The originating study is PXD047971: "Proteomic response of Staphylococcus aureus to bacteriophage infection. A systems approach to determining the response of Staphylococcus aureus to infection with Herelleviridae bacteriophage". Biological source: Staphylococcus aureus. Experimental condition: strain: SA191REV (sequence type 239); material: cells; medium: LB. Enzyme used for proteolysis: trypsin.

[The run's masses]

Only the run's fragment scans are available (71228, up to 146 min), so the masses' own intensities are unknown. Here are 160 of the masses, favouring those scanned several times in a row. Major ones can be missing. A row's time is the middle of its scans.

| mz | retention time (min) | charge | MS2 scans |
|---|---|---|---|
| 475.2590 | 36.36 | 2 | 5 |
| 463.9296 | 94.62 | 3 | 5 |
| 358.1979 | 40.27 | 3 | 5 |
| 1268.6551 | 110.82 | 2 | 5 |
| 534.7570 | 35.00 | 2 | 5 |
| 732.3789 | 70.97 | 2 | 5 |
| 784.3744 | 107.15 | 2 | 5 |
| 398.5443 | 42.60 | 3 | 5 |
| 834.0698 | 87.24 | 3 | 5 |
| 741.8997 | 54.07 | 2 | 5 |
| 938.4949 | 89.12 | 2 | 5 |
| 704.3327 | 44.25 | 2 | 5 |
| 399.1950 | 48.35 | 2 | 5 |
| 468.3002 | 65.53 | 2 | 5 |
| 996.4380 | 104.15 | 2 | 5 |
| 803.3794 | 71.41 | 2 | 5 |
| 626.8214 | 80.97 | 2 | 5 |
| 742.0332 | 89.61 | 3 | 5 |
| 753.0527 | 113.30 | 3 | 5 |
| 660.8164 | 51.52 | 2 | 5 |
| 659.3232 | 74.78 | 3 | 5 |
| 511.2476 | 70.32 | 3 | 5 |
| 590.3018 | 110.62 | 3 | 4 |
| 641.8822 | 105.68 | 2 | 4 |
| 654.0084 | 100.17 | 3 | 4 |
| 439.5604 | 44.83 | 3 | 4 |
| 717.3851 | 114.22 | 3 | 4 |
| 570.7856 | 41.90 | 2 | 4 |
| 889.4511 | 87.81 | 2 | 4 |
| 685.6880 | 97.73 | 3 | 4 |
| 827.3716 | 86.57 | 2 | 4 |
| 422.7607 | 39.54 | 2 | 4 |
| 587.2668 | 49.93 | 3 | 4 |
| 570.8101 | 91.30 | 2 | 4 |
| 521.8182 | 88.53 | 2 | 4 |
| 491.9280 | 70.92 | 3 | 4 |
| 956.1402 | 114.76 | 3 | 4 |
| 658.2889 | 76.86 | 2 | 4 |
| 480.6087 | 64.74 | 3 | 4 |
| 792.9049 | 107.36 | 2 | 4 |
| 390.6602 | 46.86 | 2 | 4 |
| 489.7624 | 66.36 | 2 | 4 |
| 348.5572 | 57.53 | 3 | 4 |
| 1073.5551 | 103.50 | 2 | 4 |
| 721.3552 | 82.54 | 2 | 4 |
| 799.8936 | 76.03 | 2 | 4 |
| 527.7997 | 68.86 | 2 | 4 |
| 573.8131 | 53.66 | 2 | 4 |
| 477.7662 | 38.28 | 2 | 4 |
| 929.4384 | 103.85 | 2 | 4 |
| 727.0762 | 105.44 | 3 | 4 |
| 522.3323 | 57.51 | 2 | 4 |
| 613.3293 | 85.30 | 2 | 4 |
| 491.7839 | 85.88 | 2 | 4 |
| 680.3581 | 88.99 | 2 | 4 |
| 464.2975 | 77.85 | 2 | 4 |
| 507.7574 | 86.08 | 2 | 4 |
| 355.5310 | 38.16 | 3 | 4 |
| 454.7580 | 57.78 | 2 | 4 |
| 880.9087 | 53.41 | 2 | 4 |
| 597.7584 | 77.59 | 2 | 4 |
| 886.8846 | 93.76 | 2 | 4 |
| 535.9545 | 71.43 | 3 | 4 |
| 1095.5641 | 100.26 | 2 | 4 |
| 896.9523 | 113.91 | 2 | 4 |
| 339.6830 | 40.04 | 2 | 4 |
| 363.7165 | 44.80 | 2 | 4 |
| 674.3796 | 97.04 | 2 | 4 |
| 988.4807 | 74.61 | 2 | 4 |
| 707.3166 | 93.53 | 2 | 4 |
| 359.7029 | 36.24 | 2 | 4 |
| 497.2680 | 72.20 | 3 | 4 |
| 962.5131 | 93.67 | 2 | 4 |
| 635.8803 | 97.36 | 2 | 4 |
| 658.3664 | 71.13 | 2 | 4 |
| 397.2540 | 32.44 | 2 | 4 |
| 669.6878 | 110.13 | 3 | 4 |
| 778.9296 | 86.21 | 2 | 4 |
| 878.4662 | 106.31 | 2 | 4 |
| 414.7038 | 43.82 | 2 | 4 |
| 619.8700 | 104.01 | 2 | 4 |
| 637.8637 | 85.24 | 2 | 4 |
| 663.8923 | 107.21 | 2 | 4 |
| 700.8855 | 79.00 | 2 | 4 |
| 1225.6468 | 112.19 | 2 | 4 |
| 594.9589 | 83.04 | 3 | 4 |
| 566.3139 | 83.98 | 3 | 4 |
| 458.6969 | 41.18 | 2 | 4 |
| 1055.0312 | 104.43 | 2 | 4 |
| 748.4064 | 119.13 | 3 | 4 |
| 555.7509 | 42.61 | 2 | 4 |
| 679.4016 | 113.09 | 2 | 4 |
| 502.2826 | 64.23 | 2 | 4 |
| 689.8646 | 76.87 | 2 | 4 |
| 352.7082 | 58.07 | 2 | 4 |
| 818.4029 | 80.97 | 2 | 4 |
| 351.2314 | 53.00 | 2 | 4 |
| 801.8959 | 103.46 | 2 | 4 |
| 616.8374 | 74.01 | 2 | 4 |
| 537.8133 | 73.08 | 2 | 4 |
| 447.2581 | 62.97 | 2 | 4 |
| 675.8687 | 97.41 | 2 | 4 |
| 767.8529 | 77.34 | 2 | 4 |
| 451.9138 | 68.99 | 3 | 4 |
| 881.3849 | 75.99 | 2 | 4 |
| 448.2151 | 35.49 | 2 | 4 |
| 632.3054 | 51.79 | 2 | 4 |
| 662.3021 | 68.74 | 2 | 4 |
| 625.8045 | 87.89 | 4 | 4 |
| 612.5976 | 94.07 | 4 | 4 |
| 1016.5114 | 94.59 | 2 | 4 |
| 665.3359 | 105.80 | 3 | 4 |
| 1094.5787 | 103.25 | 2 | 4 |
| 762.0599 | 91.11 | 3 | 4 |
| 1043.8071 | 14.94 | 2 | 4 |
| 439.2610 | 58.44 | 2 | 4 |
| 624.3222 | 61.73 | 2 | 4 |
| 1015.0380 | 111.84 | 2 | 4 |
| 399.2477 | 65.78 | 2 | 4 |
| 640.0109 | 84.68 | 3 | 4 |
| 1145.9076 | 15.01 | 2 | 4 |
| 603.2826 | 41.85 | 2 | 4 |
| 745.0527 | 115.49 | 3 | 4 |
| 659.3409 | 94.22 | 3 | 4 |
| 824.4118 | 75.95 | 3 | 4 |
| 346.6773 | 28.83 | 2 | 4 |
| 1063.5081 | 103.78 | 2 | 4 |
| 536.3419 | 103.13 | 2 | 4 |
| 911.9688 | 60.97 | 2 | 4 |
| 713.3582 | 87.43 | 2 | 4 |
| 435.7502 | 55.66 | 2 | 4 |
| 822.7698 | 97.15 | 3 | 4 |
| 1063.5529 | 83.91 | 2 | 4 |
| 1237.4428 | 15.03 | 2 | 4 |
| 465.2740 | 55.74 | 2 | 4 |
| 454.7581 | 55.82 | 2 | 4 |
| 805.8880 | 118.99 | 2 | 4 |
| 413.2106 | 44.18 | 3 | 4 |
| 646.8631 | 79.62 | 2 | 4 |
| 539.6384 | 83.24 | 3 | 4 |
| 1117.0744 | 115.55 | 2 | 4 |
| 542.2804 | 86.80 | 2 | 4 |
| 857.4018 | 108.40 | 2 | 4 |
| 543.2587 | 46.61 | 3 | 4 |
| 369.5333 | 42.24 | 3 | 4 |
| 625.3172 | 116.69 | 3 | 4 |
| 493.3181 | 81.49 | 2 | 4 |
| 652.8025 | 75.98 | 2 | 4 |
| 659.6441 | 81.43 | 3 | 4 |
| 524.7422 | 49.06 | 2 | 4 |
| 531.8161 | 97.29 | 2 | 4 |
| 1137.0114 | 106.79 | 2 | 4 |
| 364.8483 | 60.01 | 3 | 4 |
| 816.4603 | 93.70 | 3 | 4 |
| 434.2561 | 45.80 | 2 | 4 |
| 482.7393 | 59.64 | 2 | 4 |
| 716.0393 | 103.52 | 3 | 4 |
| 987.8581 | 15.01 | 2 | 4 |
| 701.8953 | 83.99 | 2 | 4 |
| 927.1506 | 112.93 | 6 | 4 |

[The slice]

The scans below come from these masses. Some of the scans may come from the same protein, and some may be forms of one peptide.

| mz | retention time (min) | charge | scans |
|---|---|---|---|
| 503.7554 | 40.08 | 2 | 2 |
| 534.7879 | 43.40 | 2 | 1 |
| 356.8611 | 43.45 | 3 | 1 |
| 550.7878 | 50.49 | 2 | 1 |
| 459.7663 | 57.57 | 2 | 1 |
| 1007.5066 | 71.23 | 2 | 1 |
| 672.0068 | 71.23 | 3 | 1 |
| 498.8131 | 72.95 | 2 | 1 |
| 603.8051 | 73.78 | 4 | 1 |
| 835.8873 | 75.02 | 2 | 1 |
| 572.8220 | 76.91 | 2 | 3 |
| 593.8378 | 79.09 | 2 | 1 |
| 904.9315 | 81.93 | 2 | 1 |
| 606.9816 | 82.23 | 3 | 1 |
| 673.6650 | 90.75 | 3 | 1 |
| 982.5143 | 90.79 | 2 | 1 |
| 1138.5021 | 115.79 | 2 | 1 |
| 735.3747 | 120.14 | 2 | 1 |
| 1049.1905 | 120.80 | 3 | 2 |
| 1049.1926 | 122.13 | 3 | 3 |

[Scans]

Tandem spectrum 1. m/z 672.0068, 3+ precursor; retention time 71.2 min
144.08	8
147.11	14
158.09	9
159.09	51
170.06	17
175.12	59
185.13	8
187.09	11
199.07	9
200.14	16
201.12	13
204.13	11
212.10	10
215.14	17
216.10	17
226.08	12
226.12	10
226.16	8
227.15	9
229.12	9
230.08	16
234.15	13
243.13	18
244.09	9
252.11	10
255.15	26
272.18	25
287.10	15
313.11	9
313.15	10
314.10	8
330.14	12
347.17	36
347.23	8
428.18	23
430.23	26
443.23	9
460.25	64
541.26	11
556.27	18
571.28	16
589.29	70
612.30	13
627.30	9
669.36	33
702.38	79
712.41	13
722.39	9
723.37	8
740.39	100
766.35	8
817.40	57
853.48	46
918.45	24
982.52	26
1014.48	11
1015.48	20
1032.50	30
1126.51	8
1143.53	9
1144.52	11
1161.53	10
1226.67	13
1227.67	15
ID: KPNTDLALENTDIELGDR
Reliability: 99%
Source protein: Putative mercuric reductase (mer, B1B5V8)
Fragment annotation: 175.12 -> y1; 347.17 -> y3; 460.25 -> y4; 589.29 -> y5; 702.38 -> y6; 817.40 -> y7; 918.45 -> y8; 1032.50 -> y9; 1161.53 -> y10; 226.16 -> b2; 556.27 -> b5; 669.36 -> b6; 740.39 -> b7; 853.48 -> b8; 982.52 -> b9; 158.09 -> y1-NH3; 330.14 -> y3-NH3; 443.23 -> y4-NH3; 571.28 -> y5-H2O; 1014.48 -> y9-H2O; 1015.48 -> y9-NH3; 1143.53 -> y10-H2O; 1144.52 -> y10-NH3; 722.39 -> b7-H2O; 185.13 -> internal LA; 201.12 -> internal DL-CO; 212.10 -> internal PN; 215.14 -> internal LE-CO; 216.10 -> internal NT; 226.08 -> internal EN-H2O; 229.12 -> internal DL; 243.13 -> internal LE; 244.09 -> internal EN; 313.15 -> internal PNT; 428.18 -> internal PNTD; 541.26 -> internal PNTDL; 612.30 -> internal PNTDLA

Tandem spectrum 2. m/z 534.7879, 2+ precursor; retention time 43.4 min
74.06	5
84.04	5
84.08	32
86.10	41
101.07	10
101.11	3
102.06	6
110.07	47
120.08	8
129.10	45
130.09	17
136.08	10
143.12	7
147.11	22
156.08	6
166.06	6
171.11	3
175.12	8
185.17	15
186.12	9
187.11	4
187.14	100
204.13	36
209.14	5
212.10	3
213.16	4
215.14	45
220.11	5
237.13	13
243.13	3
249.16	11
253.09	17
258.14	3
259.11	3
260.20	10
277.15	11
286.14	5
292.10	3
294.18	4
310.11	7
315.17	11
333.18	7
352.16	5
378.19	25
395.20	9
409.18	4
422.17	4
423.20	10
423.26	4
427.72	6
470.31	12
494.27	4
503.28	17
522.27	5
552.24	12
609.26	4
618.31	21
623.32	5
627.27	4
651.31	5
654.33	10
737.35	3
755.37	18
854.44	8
ID: TLVHDGLEGK
Reliability: 99%
Source protein: Putative mercuric reductase (mer, B1B5V8)
Fragment annotation: 147.11 -> y1; 204.13 -> y2; 333.18 -> y3; 503.28 -> y5; 618.31 -> y6; 755.37 -> y7; 378.19 -> y7^2; 854.44 -> y8; 427.72 -> y8^2; 215.14 -> b2; 623.32 -> b6; 129.10 -> y1-H2O; 130.09 -> y1-NH3; 186.12 -> y2-H2O; 187.11 -> y2-NH3; 315.17 -> y3-H2O; 737.35 -> y7-H2O; 74.06 -> a1; 187.14 -> a2; 143.12 -> internal GL-CO; 171.11 -> internal GL; 185.17 -> internal LV-CO; 209.14 -> internal VH-CO; 213.16 -> internal LV; 237.13 -> internal VH; 243.13 -> internal LE; 253.09 -> internal HD; 286.14 -> internal DGL; 310.11 -> internal HDG; 352.16 -> internal VHD; 409.18 -> internal VHDG; 423.20 -> internal HDGL; 84.04 -> immonium E-H2O; 84.08 -> immonium K-NH3; 86.10 -> immonium L/I; 101.11 -> immonium K; 102.06 -> immonium E; 110.07 -> immonium H

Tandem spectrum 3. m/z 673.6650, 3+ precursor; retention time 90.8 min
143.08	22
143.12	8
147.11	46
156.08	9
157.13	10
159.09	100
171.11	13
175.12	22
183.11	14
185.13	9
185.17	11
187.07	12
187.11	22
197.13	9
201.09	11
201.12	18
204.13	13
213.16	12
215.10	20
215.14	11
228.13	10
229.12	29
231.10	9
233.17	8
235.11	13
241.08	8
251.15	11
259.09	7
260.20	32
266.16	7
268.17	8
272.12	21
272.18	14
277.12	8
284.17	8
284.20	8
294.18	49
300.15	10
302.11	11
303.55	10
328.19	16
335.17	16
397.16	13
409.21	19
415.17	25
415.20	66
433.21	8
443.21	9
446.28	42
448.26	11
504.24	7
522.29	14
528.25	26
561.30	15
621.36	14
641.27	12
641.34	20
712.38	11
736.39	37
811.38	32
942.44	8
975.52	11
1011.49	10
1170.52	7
ID: NYHLLADDNNIDVLDFK
Reliability: 99%
Source protein: Putative mercuric reductase (mer, B1B5V8)
Fragment annotation: 147.11 -> y1; 294.18 -> y2; 409.21 -> y3; 522.29 -> y4; 621.36 -> y5; 736.39 -> y6; 415.17 -> b3; 528.25 -> b4; 641.34 -> b5; 712.38 -> b6; 942.44 -> b8; 1170.52 -> b10; 397.16 -> b3-H2O; 300.15 -> internal LAD; 328.19 -> internal IDV; 443.21 -> internal DVLD

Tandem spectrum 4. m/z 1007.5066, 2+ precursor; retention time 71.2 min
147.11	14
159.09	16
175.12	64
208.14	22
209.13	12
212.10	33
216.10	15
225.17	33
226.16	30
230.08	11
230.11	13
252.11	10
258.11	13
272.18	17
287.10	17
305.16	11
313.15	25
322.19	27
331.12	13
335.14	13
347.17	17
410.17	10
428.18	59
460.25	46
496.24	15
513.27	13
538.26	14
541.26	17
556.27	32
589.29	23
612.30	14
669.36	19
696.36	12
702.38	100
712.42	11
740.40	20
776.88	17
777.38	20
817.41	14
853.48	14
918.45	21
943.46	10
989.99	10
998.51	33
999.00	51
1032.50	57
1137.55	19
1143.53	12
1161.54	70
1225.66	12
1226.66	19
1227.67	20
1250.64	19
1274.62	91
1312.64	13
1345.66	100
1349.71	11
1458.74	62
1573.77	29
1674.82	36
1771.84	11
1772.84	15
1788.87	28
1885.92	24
The same neutral mass as scan 1, in a different charge state and at about the same time. The peaks in common include scan 1's y3, y4, y5, y6, y7, y8, y9 and y10.
ID: KPNTDLALENTDIELGDR
Reliability: 99%
Source protein: Putative mercuric reductase (mer, B1B5V8)
Fragment annotation: 175.12 -> y1; 347.17 -> y3; 460.25 -> y4; 589.29 -> y5; 702.38 -> y6; 817.41 -> y7; 918.45 -> y8; 1032.50 -> y9; 1161.54 -> y10; 1274.62 -> y11; 1345.66 -> y12; 1458.74 -> y13; 1573.77 -> y14; 1674.82 -> y15; 1788.87 -> y16; 1885.92 -> y17; 943.46 -> y17^2; 226.16 -> b2; 556.27 -> b5; 669.36 -> b6; 740.40 -> b7; 853.48 -> b8; 1312.64 -> b12; 1143.53 -> y10-H2O; 1771.84 -> y16-NH3; 208.14 -> b2-H2O; 209.13 -> b2-NH3; 322.19 -> b3-H2O; 538.26 -> b5-H2O; 998.51 -> precursor-H2O^2; 999.00 -> precursor-NH3^2; 212.10 -> internal PN; 216.10 -> internal NT; 313.15 -> internal PNT; 331.12 -> internal NTD; 428.18 -> internal PNTD; 541.26 -> internal PNTDL; 612.30 -> internal PNTDLA; 1772.84 -> y16-NH3 iso1

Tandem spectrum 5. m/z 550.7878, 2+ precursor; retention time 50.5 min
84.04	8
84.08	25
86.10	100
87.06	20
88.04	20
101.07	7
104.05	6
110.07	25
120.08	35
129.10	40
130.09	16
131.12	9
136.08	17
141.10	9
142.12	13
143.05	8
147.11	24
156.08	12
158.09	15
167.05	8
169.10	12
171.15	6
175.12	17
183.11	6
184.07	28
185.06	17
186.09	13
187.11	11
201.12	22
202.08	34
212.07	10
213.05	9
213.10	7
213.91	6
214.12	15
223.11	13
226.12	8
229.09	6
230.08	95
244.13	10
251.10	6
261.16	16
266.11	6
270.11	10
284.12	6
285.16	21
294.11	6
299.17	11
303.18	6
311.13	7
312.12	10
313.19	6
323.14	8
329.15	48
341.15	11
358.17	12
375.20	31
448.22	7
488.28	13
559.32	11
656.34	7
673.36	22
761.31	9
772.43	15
ID: NDVVNALNNK
Reliability: 99%
Source protein: Putative mercuric reductase (mer, B1B5V8)
Fragment annotation: 147.11 -> y1; 261.16 -> y2; 375.20 -> y3; 488.28 -> y4; 559.32 -> y5; 673.36 -> y6; 772.43 -> y7; 230.08 -> b2; 329.15 -> b3; 129.10 -> y1-H2O; 130.09 -> y1-NH3; 244.13 -> y2-NH3; 358.17 -> y3-NH3; 656.34 -> y6-NH3; 212.07 -> b2-H2O; 213.05 -> b2-NH3; 311.13 -> b3-H2O; 312.12 -> b3-NH3; 87.06 -> a1; 202.08 -> a2; 158.09 -> internal NA-CO; 186.09 -> internal NA; 214.12 -> internal VN; 229.09 -> internal NN; 285.16 -> internal VNA; 299.17 -> internal NAL; 313.19 -> internal VVN; 84.08 -> immonium K-NH3; 86.10 -> immonium L/I; 88.04 -> immonium D

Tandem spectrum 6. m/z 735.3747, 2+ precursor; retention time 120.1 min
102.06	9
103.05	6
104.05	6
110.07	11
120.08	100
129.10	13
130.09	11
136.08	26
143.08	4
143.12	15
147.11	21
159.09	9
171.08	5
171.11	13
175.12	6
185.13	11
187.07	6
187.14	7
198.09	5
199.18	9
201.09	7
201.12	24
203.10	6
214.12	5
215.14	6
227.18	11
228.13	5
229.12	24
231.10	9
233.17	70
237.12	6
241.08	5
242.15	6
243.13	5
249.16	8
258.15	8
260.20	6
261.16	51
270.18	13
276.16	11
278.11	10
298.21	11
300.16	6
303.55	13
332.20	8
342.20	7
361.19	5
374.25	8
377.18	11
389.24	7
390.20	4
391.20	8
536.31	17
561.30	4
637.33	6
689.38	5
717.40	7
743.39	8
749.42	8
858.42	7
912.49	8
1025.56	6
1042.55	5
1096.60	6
ID: none found

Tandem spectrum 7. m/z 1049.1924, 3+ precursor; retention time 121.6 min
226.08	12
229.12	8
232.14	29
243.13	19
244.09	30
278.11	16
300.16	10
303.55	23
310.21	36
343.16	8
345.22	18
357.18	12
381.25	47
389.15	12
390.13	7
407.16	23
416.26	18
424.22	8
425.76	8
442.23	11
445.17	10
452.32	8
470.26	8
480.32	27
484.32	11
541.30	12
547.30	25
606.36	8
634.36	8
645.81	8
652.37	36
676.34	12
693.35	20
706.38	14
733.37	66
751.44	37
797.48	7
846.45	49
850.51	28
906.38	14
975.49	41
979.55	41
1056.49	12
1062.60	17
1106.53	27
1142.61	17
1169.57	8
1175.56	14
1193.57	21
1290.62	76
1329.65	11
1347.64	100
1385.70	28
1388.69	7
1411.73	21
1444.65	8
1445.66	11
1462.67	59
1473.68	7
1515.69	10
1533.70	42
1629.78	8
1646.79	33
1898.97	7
ID: PIVAVGDVVEYNEILADGPSMELGEMALGR with an M+1 precursor
Reliability: 90%
Source protein: DNA-directed RNA polymerase subunit beta (rpoB, P60278)
Fragment annotation: 232.14 -> y2; 345.22 -> y3; 416.26 -> y4; 547.30 -> y5; 676.34 -> y6; 733.37 -> y7; 846.45 -> y8; 975.49 -> y9; 1106.53 -> y10; 1193.57 -> y11; 1290.62 -> y12; 645.81 -> y12^2; 1347.64 -> y13; 1462.67 -> y14; 1533.70 -> y15; 1646.79 -> y16; 310.21 -> b3; 381.25 -> b4; 480.32 -> b5; 652.37 -> b7; 751.44 -> b8; 850.51 -> b9; 979.55 -> b10; 1142.61 -> b11; 1385.70 -> b13; 1175.56 -> y11-H2O; 1444.65 -> y14-H2O; 1515.69 -> y15-H2O; 1629.78 -> y16-NH3; 634.36 -> b7-H2O; 452.32 -> a5; 226.08 -> internal NE-H2O; 229.12 -> internal VE; 243.13 -> internal EI; 244.09 -> internal NE; 278.11 -> internal YN; 300.16 -> internal LAD; 343.16 -> internal AVGD; 357.18 -> internal NEI; 389.15 -> internal GEMA; 407.16 -> internal EYN; 445.17 -> internal PSME; 470.26 -> internal NEIL; 1445.66 -> y14-H2O iso1

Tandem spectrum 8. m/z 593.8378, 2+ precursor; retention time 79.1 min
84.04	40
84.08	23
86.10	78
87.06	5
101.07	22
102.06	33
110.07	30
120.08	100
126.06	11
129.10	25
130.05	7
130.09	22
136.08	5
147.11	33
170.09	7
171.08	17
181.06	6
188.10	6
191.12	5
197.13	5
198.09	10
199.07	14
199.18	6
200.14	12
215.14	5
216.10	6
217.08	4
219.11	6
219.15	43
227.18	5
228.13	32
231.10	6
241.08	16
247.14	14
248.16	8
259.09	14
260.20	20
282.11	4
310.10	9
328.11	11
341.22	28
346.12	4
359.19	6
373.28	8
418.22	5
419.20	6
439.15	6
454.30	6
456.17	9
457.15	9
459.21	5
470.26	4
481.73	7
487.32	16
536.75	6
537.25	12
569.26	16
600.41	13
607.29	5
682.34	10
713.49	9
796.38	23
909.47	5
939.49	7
ID: QSEELINIIK
Reliability: 99%
Source protein: Putative mercuric reductase (mer, B1B5V8)
Fragment annotation: 147.11 -> y1; 260.20 -> y2; 373.28 -> y3; 487.32 -> y4; 600.41 -> y5; 713.49 -> y6; 216.10 -> b2; 129.10 -> y1-H2O; 130.09 -> y1-NH3; 198.09 -> b2-H2O; 199.07 -> b2-NH3; 328.11 -> b3-NH3; 456.17 -> b4-H2O; 457.15 -> b4-NH3; 569.26 -> b5-H2O; 682.34 -> b6-H2O; 796.38 -> b7-H2O; 909.47 -> b8-H2O; 101.07 -> a1; 188.10 -> a2; 341.22 -> internal LIN; 346.12 -> internal SEE; 454.30 -> internal LINI; 470.26 -> internal ELIN; 84.04 -> immonium E-H2O; 84.08 -> immonium K-NH3; 86.10 -> immonium L/I; 87.06 -> immonium N; 102.06 -> immonium E

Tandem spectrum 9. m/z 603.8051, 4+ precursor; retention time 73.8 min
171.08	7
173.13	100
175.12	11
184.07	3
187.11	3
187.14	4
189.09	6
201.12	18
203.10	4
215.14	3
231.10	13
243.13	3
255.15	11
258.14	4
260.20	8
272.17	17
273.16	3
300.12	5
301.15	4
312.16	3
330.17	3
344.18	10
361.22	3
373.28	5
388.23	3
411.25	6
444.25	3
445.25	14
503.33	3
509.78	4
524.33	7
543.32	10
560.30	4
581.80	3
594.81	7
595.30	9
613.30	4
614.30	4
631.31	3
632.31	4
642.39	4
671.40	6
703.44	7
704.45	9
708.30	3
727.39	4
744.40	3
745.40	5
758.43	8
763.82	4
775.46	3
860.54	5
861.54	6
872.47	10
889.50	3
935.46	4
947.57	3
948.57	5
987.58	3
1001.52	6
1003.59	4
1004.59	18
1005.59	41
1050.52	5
ID: EAAAQHYDYTEHQLLVSAIPR
Reliability: 55%
Competing matches: another sequence or form [45%]
Source protein: Putative mercuric reductase (mer, B1B5V8), if the peptide is right
Fragment annotation: 175.12 -> y1; 272.17 -> y2; 543.32 -> y5; 642.39 -> y6; 255.15 -> y2-NH3; 763.82 -> b13-H2O^2

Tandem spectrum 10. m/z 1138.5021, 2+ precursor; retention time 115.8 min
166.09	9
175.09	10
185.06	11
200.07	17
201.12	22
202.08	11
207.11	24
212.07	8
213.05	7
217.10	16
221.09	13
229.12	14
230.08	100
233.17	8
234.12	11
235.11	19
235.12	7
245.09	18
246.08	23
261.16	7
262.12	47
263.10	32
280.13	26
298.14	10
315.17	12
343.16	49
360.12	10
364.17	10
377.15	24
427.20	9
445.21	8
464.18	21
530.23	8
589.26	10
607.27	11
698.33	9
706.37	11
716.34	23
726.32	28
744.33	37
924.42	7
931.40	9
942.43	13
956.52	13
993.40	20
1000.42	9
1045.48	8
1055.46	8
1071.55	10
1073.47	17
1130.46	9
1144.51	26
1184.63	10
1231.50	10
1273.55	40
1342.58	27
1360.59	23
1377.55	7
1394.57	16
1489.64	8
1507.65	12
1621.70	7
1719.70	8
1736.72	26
ID: DNIYTHPTMAESFNDLFNF
Reliability: 99%
Source protein: Putative mercuric reductase (mer, B1B5V8)
Fragment annotation: 166.09 -> y1; 280.13 -> y2; 427.20 -> y3; 230.08 -> b2; 343.16 -> b3; 607.27 -> b5; 744.33 -> b6; 942.43 -> b8; 1073.47 -> b9; 1144.51 -> b10; 1273.55 -> b11; 1360.59 -> b12; 1507.65 -> b13; 1621.70 -> b14; 1736.72 -> b15; 262.12 -> y2-H2O; 263.10 -> y2-NH3; 212.07 -> b2-H2O; 213.05 -> b2-NH3; 589.26 -> b5-H2O; 726.32 -> b6-H2O; 924.42 -> b8-H2O; 1055.46 -> b9-H2O; 1342.58 -> b12-H2O; 1489.64 -> b13-H2O; 1719.70 -> b15-NH3; 202.08 -> a2; 315.17 -> a3; 716.34 -> a6; 1045.48 -> a9; 201.12 -> internal DL-CO; 207.11 -> internal SF-CO; 217.10 -> internal SF-H2O; 229.12 -> internal DL; 233.17 -> internal LF-CO; 235.11 -> internal SF; 235.12 -> internal HP; 261.16 -> internal LF; 377.15 -> internal FND; 464.18 -> internal SFND; 530.23 -> internal PTMAE

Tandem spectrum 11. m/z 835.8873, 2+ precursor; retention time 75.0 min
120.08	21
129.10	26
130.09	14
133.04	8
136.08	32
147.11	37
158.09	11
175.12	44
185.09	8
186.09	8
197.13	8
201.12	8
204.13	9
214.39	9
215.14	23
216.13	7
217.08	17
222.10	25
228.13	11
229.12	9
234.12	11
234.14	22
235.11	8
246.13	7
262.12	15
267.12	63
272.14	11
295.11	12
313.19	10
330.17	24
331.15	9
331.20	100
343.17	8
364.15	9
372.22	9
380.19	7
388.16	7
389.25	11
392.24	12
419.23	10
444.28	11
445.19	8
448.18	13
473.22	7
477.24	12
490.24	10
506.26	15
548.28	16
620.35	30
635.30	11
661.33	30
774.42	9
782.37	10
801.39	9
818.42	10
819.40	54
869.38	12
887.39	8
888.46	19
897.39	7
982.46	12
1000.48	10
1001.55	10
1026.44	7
ID: MYGGTC[Carbamidomethyl]INIGC[Carbamidomethyl]IPSK
Reliability: 99%
Source protein: Putative mercuric reductase (mer, B1B5V8)
Fragment annotation: 147.11 -> y1; 234.14 -> y2; 331.20 -> y3; 444.28 -> y4; 661.33 -> y6; 774.42 -> y7; 888.46 -> y8; 1001.55 -> y9; 295.11 -> b2; 129.10 -> y1-H2O; 130.09 -> y1-NH3; 216.13 -> y2-H2O; 313.19 -> y3-H2O; 267.12 -> a2; 331.15 -> internal IGC[Carbamidomethyl]; 388.16 -> internal C[Carbamidomethyl]IN; 445.19 -> internal NIGC[Carbamidomethyl]; 133.04 -> immonium C(cam); 136.08 -> immonium Y

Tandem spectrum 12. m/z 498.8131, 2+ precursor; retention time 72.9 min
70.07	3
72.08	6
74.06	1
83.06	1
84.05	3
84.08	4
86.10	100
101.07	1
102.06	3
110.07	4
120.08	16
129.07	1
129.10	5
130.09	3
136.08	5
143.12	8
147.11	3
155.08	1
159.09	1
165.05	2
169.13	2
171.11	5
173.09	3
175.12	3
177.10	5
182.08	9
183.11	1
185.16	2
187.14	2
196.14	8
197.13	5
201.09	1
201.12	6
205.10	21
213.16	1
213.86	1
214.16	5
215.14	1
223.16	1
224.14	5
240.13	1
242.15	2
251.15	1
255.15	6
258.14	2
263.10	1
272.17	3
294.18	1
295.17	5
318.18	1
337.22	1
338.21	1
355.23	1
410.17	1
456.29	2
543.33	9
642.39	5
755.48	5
ID: QLLVSAIPR
Reliability: 99%
Source protein: Putative mercuric reductase (mer, B1B5V8)
Fragment annotation: 175.12 -> y1; 272.17 -> y2; 456.29 -> y4; 543.33 -> y5; 642.39 -> y6; 755.48 -> y7; 242.15 -> b2; 355.23 -> b3; 255.15 -> y2-NH3; 224.14 -> b2-H2O; 337.22 -> b3-H2O; 338.21 -> b3-NH3; 101.07 -> a1; 214.16 -> a2; 185.16 -> internal LV-CO; 213.16 -> internal LV; 240.13 -> internal VSA-H2O; 258.14 -> internal VSA; 70.07 -> immonium P; 72.08 -> immonium V; 84.05 -> immonium Q-NH3; 86.10 -> immonium L/I

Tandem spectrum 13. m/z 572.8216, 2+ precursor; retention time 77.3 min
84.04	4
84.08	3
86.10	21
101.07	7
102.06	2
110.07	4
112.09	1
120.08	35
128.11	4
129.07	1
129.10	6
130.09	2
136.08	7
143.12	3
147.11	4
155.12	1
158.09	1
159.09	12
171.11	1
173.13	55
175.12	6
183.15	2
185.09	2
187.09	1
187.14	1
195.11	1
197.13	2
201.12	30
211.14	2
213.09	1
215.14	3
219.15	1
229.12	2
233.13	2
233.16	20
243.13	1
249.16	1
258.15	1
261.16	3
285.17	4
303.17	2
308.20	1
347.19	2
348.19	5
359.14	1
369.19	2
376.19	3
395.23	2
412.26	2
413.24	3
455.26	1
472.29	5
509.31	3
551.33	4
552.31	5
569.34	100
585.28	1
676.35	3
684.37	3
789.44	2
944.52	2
ID: TVFIDPPLSR
Reliability: 99%
Source protein: Putative mercuric reductase (mer, B1B5V8)
Fragment annotation: 175.12 -> y1; 472.29 -> y4; 569.34 -> y5; 285.17 -> y5^2; 684.37 -> y6; 944.52 -> y8; 201.12 -> b2; 348.19 -> b3; 158.09 -> y1-NH3; 455.26 -> y4-NH3; 551.33 -> y5-H2O; 552.31 -> y5-NH3; 173.13 -> a2; 183.15 -> internal PL-CO; 185.09 -> internal DP-CO; 195.11 -> internal PP; 211.14 -> internal PL; 213.09 -> internal DP; 229.12 -> internal ID; 233.16 -> internal FI-CO; 261.16 -> internal FI; 308.20 -> internal PPL; 376.19 -> internal FID; 395.23 -> internal PPLS; 86.10 -> immonium L/I; 112.09 -> immonium R-NH3; 120.08 -> immonium F

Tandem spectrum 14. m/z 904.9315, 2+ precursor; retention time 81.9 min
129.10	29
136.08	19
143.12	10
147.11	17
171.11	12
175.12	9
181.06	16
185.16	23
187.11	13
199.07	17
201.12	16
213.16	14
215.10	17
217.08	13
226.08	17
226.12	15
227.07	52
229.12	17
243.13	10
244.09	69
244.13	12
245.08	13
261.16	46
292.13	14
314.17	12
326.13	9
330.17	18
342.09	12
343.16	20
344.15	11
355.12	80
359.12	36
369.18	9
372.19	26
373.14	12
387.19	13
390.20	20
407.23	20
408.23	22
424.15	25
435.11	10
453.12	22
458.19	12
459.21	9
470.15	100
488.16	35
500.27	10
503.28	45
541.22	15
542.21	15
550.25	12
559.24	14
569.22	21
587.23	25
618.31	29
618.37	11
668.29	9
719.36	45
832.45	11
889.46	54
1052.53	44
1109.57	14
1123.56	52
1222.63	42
ID: EDQDVVAYGITDLENK
Reliability: 99%
Source protein: a variant or close relative of Putative mercuric reductase (mer, B1B5V8)
Fragment annotation: 147.11 -> y1; 261.16 -> y2; 390.20 -> y3; 503.28 -> y4; 618.31 -> y5; 719.36 -> y6; 832.45 -> y7; 889.46 -> y8; 1052.53 -> y9; 1123.56 -> y10; 1222.63 -> y11; 245.08 -> b2; 373.14 -> b3; 488.16 -> b4; 587.23 -> b5; 129.10 -> y1-H2O; 244.13 -> y2-NH3; 372.19 -> y3-H2O; 227.07 -> b2-H2O; 355.12 -> b3-H2O; 470.15 -> b4-H2O; 569.22 -> b5-H2O; 668.29 -> b6-H2O; 217.08 -> a2; 559.24 -> a5; 143.12 -> internal VA-CO; 171.11 -> internal VA; 187.11 -> internal DV-CO; 201.12 -> internal DL-CO; 215.10 -> internal DV; 229.12 -> internal DL; 243.13 -> internal LE; 244.09 -> internal DQ; 292.13 -> internal AYG; 314.17 -> internal DVV; 330.17 -> internal ITD; 343.16 -> internal QDV; 359.12 -> internal DQD; 387.19 -> internal GITD; 458.19 -> internal DQDV; 459.21 -> internal TDLE; 136.08 -> immonium Y

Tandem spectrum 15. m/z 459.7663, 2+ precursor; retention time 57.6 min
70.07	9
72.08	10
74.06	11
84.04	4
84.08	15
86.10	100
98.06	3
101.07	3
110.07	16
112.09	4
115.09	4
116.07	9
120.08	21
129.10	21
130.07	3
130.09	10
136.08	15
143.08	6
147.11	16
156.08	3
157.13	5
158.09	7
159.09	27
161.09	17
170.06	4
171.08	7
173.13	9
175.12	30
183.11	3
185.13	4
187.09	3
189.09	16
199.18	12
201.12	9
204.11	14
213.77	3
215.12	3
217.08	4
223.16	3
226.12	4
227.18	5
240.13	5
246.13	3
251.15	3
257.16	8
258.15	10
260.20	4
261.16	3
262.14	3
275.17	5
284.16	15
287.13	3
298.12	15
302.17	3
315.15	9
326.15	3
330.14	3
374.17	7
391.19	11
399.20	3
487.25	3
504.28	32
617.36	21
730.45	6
ID: TSLLISER
Reliability: 70%
Competing matches: another sequence or form [30%]
Fragment annotation: 175.12 -> y1; 391.19 -> y3; 504.28 -> y4; 617.36 -> y5; 730.45 -> y6; 189.09 -> b2; 302.17 -> b3; 158.09 -> y1-NH3; 287.13 -> y2-NH3; 374.17 -> y3-NH3; 487.25 -> y4-NH3; 171.08 -> b2-H2O; 284.16 -> b3-H2O; 74.06 -> a1; 161.09 -> a2; 173.13 -> internal SL-CO; 183.11 -> internal SL-H2O; 199.18 -> internal LL-CO; 201.12 -> internal SL; 217.08 -> internal SE; 227.18 -> internal LL; 84.04 -> immonium E-H2O; 86.10 -> immonium L/I; 112.09 -> immonium R-NH3

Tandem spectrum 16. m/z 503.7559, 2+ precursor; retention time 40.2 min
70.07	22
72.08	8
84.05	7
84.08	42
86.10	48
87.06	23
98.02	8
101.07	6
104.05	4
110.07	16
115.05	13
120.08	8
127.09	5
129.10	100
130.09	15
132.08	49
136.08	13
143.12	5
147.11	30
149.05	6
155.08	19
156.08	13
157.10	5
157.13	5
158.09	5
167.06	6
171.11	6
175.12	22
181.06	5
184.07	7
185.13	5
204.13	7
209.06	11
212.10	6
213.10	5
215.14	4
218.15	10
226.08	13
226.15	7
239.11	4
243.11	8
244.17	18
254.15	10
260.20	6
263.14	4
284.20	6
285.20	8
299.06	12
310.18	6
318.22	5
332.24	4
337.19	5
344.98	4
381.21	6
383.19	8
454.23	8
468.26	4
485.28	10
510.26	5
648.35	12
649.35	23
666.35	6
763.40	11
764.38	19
ID: no confident match

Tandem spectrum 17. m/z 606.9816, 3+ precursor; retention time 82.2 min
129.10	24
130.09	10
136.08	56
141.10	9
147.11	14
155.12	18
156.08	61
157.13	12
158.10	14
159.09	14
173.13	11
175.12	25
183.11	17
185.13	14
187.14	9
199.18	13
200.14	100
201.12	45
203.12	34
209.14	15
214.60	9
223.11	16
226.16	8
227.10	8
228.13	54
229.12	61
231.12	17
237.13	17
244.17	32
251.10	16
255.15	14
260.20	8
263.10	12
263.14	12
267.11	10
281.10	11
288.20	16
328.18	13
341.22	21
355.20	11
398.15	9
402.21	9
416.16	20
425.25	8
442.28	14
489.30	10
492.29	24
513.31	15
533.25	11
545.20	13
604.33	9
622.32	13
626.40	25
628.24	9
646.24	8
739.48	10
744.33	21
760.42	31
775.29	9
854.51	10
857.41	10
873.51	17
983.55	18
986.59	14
ID: HVFDSTGLLNISYQPK
Reliability: 90%
Source protein: Putative mercuric reductase (mer, B1B5V8)
Fragment annotation: 147.11 -> y1; 244.17 -> y2; 622.32 -> y5; 237.13 -> b2; 744.33 -> b7; 857.41 -> b8; 129.10 -> y1-H2O; 130.09 -> y1-NH3; 226.16 -> y2-H2O; 355.20 -> y3-NH3; 209.14 -> a2; 136.08 -> immonium Y
Probably mixed in: NILLGVDTQLK [z=2] - 228.13 -> b2; 260.20 -> y2; 341.22 -> b3; 489.30 -> y4; 604.33 -> y5; 760.42 -> y7; 873.51 -> y8; 986.59 -> y9

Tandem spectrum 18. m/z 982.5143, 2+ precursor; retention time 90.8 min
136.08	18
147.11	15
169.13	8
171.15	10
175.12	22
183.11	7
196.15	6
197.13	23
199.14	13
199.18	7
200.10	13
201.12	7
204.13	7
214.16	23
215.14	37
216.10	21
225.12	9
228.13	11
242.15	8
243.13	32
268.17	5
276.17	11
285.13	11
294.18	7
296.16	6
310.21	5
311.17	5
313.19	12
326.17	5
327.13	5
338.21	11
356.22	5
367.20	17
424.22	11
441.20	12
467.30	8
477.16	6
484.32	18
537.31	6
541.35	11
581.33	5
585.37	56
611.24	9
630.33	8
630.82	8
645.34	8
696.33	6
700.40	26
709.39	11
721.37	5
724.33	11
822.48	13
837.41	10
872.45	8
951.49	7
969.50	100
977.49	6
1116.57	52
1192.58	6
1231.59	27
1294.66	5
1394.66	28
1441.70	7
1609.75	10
ID: VVIN[Deamidated]NENNMILGATLYGK
Reliability: 30%
Competing matches: VVINN[Deamidated]ENNMILGATLYGK [25%]; VVINNENN[Deamidated]MILGATLYGK [15%]; VVINNEN[Deamidated]NMILGATLYGK [15%]; another sequence or form [15%]
Source protein: Putative mercuric reductase (mer, B1B5V8)
Fragment annotation, assuming the first: 147.11 -> y1; 204.13 -> y2; 367.20 -> y3; 581.33 -> y5; 709.39 -> y7; 822.48 -> y8; 199.14 -> b2; 171.15 -> a2; 136.08 -> immonium Y

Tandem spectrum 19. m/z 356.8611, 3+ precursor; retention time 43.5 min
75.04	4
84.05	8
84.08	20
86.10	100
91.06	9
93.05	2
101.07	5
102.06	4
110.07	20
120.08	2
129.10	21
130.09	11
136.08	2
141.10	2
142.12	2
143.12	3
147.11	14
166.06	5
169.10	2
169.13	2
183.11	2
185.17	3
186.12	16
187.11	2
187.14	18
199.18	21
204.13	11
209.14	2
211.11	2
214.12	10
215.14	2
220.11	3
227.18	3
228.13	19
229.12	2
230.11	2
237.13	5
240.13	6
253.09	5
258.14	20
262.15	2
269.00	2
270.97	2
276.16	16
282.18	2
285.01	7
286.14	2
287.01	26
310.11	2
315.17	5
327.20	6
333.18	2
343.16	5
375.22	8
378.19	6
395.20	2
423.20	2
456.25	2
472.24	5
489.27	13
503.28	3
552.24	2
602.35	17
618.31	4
The same neutral mass as scan 2, at another charge and at about the same time. Shared peaks include scan 2's b2, y1, y2, y3, y5, y6 and y7^2.
ID: TLVHDGLEGK
Reliability: 99%
Source protein: Putative mercuric reductase (mer, B1B5V8)
Fragment annotation: 147.11 -> y1; 204.13 -> y2; 333.18 -> y3; 503.28 -> y5; 618.31 -> y6; 378.19 -> y7^2; 215.14 -> b2; 129.10 -> y1-H2O; 130.09 -> y1-NH3; 186.12 -> y2-H2O; 187.11 -> y2-NH3; 315.17 -> y3-H2O; 187.14 -> a2; 286.14 -> internal DGL; 310.11 -> internal HDG; 423.20 -> internal HDGL; 84.05 -> immonium E-H2O; 84.08 -> immonium K-NH3; 86.10 -> immonium L/I; 102.06 -> immonium E; 110.07 -> immonium H

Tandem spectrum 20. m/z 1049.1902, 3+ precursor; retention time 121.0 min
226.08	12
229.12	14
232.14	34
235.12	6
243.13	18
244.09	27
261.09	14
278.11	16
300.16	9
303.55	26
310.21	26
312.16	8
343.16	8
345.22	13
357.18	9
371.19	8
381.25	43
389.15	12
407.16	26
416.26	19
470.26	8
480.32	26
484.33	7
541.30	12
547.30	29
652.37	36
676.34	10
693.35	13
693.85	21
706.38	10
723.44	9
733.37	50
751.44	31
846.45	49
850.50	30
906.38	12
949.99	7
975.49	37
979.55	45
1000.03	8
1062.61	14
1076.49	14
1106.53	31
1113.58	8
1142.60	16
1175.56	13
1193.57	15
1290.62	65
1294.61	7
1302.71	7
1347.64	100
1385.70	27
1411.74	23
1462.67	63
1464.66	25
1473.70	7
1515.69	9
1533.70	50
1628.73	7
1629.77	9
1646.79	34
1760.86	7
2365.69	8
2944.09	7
ID: PIVAVGDVVEYNEILADGPSMELGEMALGR with an M+1 precursor
Reliability: 90%
Source protein: DNA-directed RNA polymerase subunit beta (rpoB, P60278)
Fragment annotation: 232.14 -> y2; 345.22 -> y3; 416.26 -> y4; 547.30 -> y5; 676.34 -> y6; 733.37 -> y7; 846.45 -> y8; 975.49 -> y9; 1106.53 -> y10; 1193.57 -> y11; 1290.62 -> y12; 1347.64 -> y13; 1462.67 -> y14; 1533.70 -> y15; 1646.79 -> y16; 310.21 -> b3; 381.25 -> b4; 480.32 -> b5; 652.37 -> b7; 751.44 -> b8; 850.50 -> b9; 979.55 -> b10; 1142.60 -> b11; 1385.70 -> b13; 1175.56 -> y11-H2O; 1515.69 -> y15-H2O; 1629.77 -> y16-NH3; 723.44 -> a8; 226.08 -> internal NE-H2O; 229.12 -> internal VE; 243.13 -> internal EI; 244.09 -> internal NE; 261.09 -> internal ME; 278.11 -> internal YN; 300.16 -> internal LAD; 343.16 -> internal AVGD; 357.18 -> internal NEI; 371.19 -> internal VGDV; 389.15 -> internal GEMA; 407.16 -> internal EYN; 470.26 -> internal NEIL

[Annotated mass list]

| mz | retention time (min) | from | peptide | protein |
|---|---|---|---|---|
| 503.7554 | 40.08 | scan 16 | unassigned | - |
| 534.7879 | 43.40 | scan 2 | TLVHDGLEGK | mer |
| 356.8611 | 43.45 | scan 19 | TLVHDGLEGK | mer |
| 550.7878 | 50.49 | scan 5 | NDVVNALNNK | mer |
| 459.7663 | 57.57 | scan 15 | TSLLISER (uncertain) | - |
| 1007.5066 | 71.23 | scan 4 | KPNTDLALENTDIELGDR | mer |
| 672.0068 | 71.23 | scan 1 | KPNTDLALENTDIELGDR | mer |
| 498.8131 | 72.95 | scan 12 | QLLVSAIPR | mer |
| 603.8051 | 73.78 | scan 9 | EAAAQHYDYTEHQLLVSAIPR (uncertain) | mer, if the peptide is right |
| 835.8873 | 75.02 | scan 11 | MYGGTC[Carbamidomethyl]INIGC[Carbamidomethyl]IPSK | mer |
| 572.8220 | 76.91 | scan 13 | TVFIDPPLSR | mer |
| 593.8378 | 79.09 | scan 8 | QSEELINIIK | mer |
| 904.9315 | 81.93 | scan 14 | EDQDVVAYGITDLENK | a variant or close relative of mer |
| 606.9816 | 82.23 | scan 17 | HVFDSTGLLNISYQPK | mer |
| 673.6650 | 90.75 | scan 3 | NYHLLADDNNIDVLDFK | mer |
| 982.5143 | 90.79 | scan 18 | VVIN[Deamidated]NENNMILGATLYGK (uncertain) | mer |
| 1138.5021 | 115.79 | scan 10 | DNIYTHPTMAESFNDLFNF | mer |
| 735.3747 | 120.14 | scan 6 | unassigned | - |
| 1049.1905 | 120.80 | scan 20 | PIVAVGDVVEYNEILADGPSMELGEMALGR with an M+1 precursor | rpoB |
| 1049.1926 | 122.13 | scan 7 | PIVAVGDVVEYNEILADGPSMELGEMALGR with an M+1 precursor | rpoB |

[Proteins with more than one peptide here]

- Scans 1, 2, 3, 4, 5, 8, 10, 11, 12, 13, 14, 17, 18 and 19: 12 peptides of Putative mercuric reductase (mer, B1B5V8) or of its close relatives. Scan 9 may belong here too.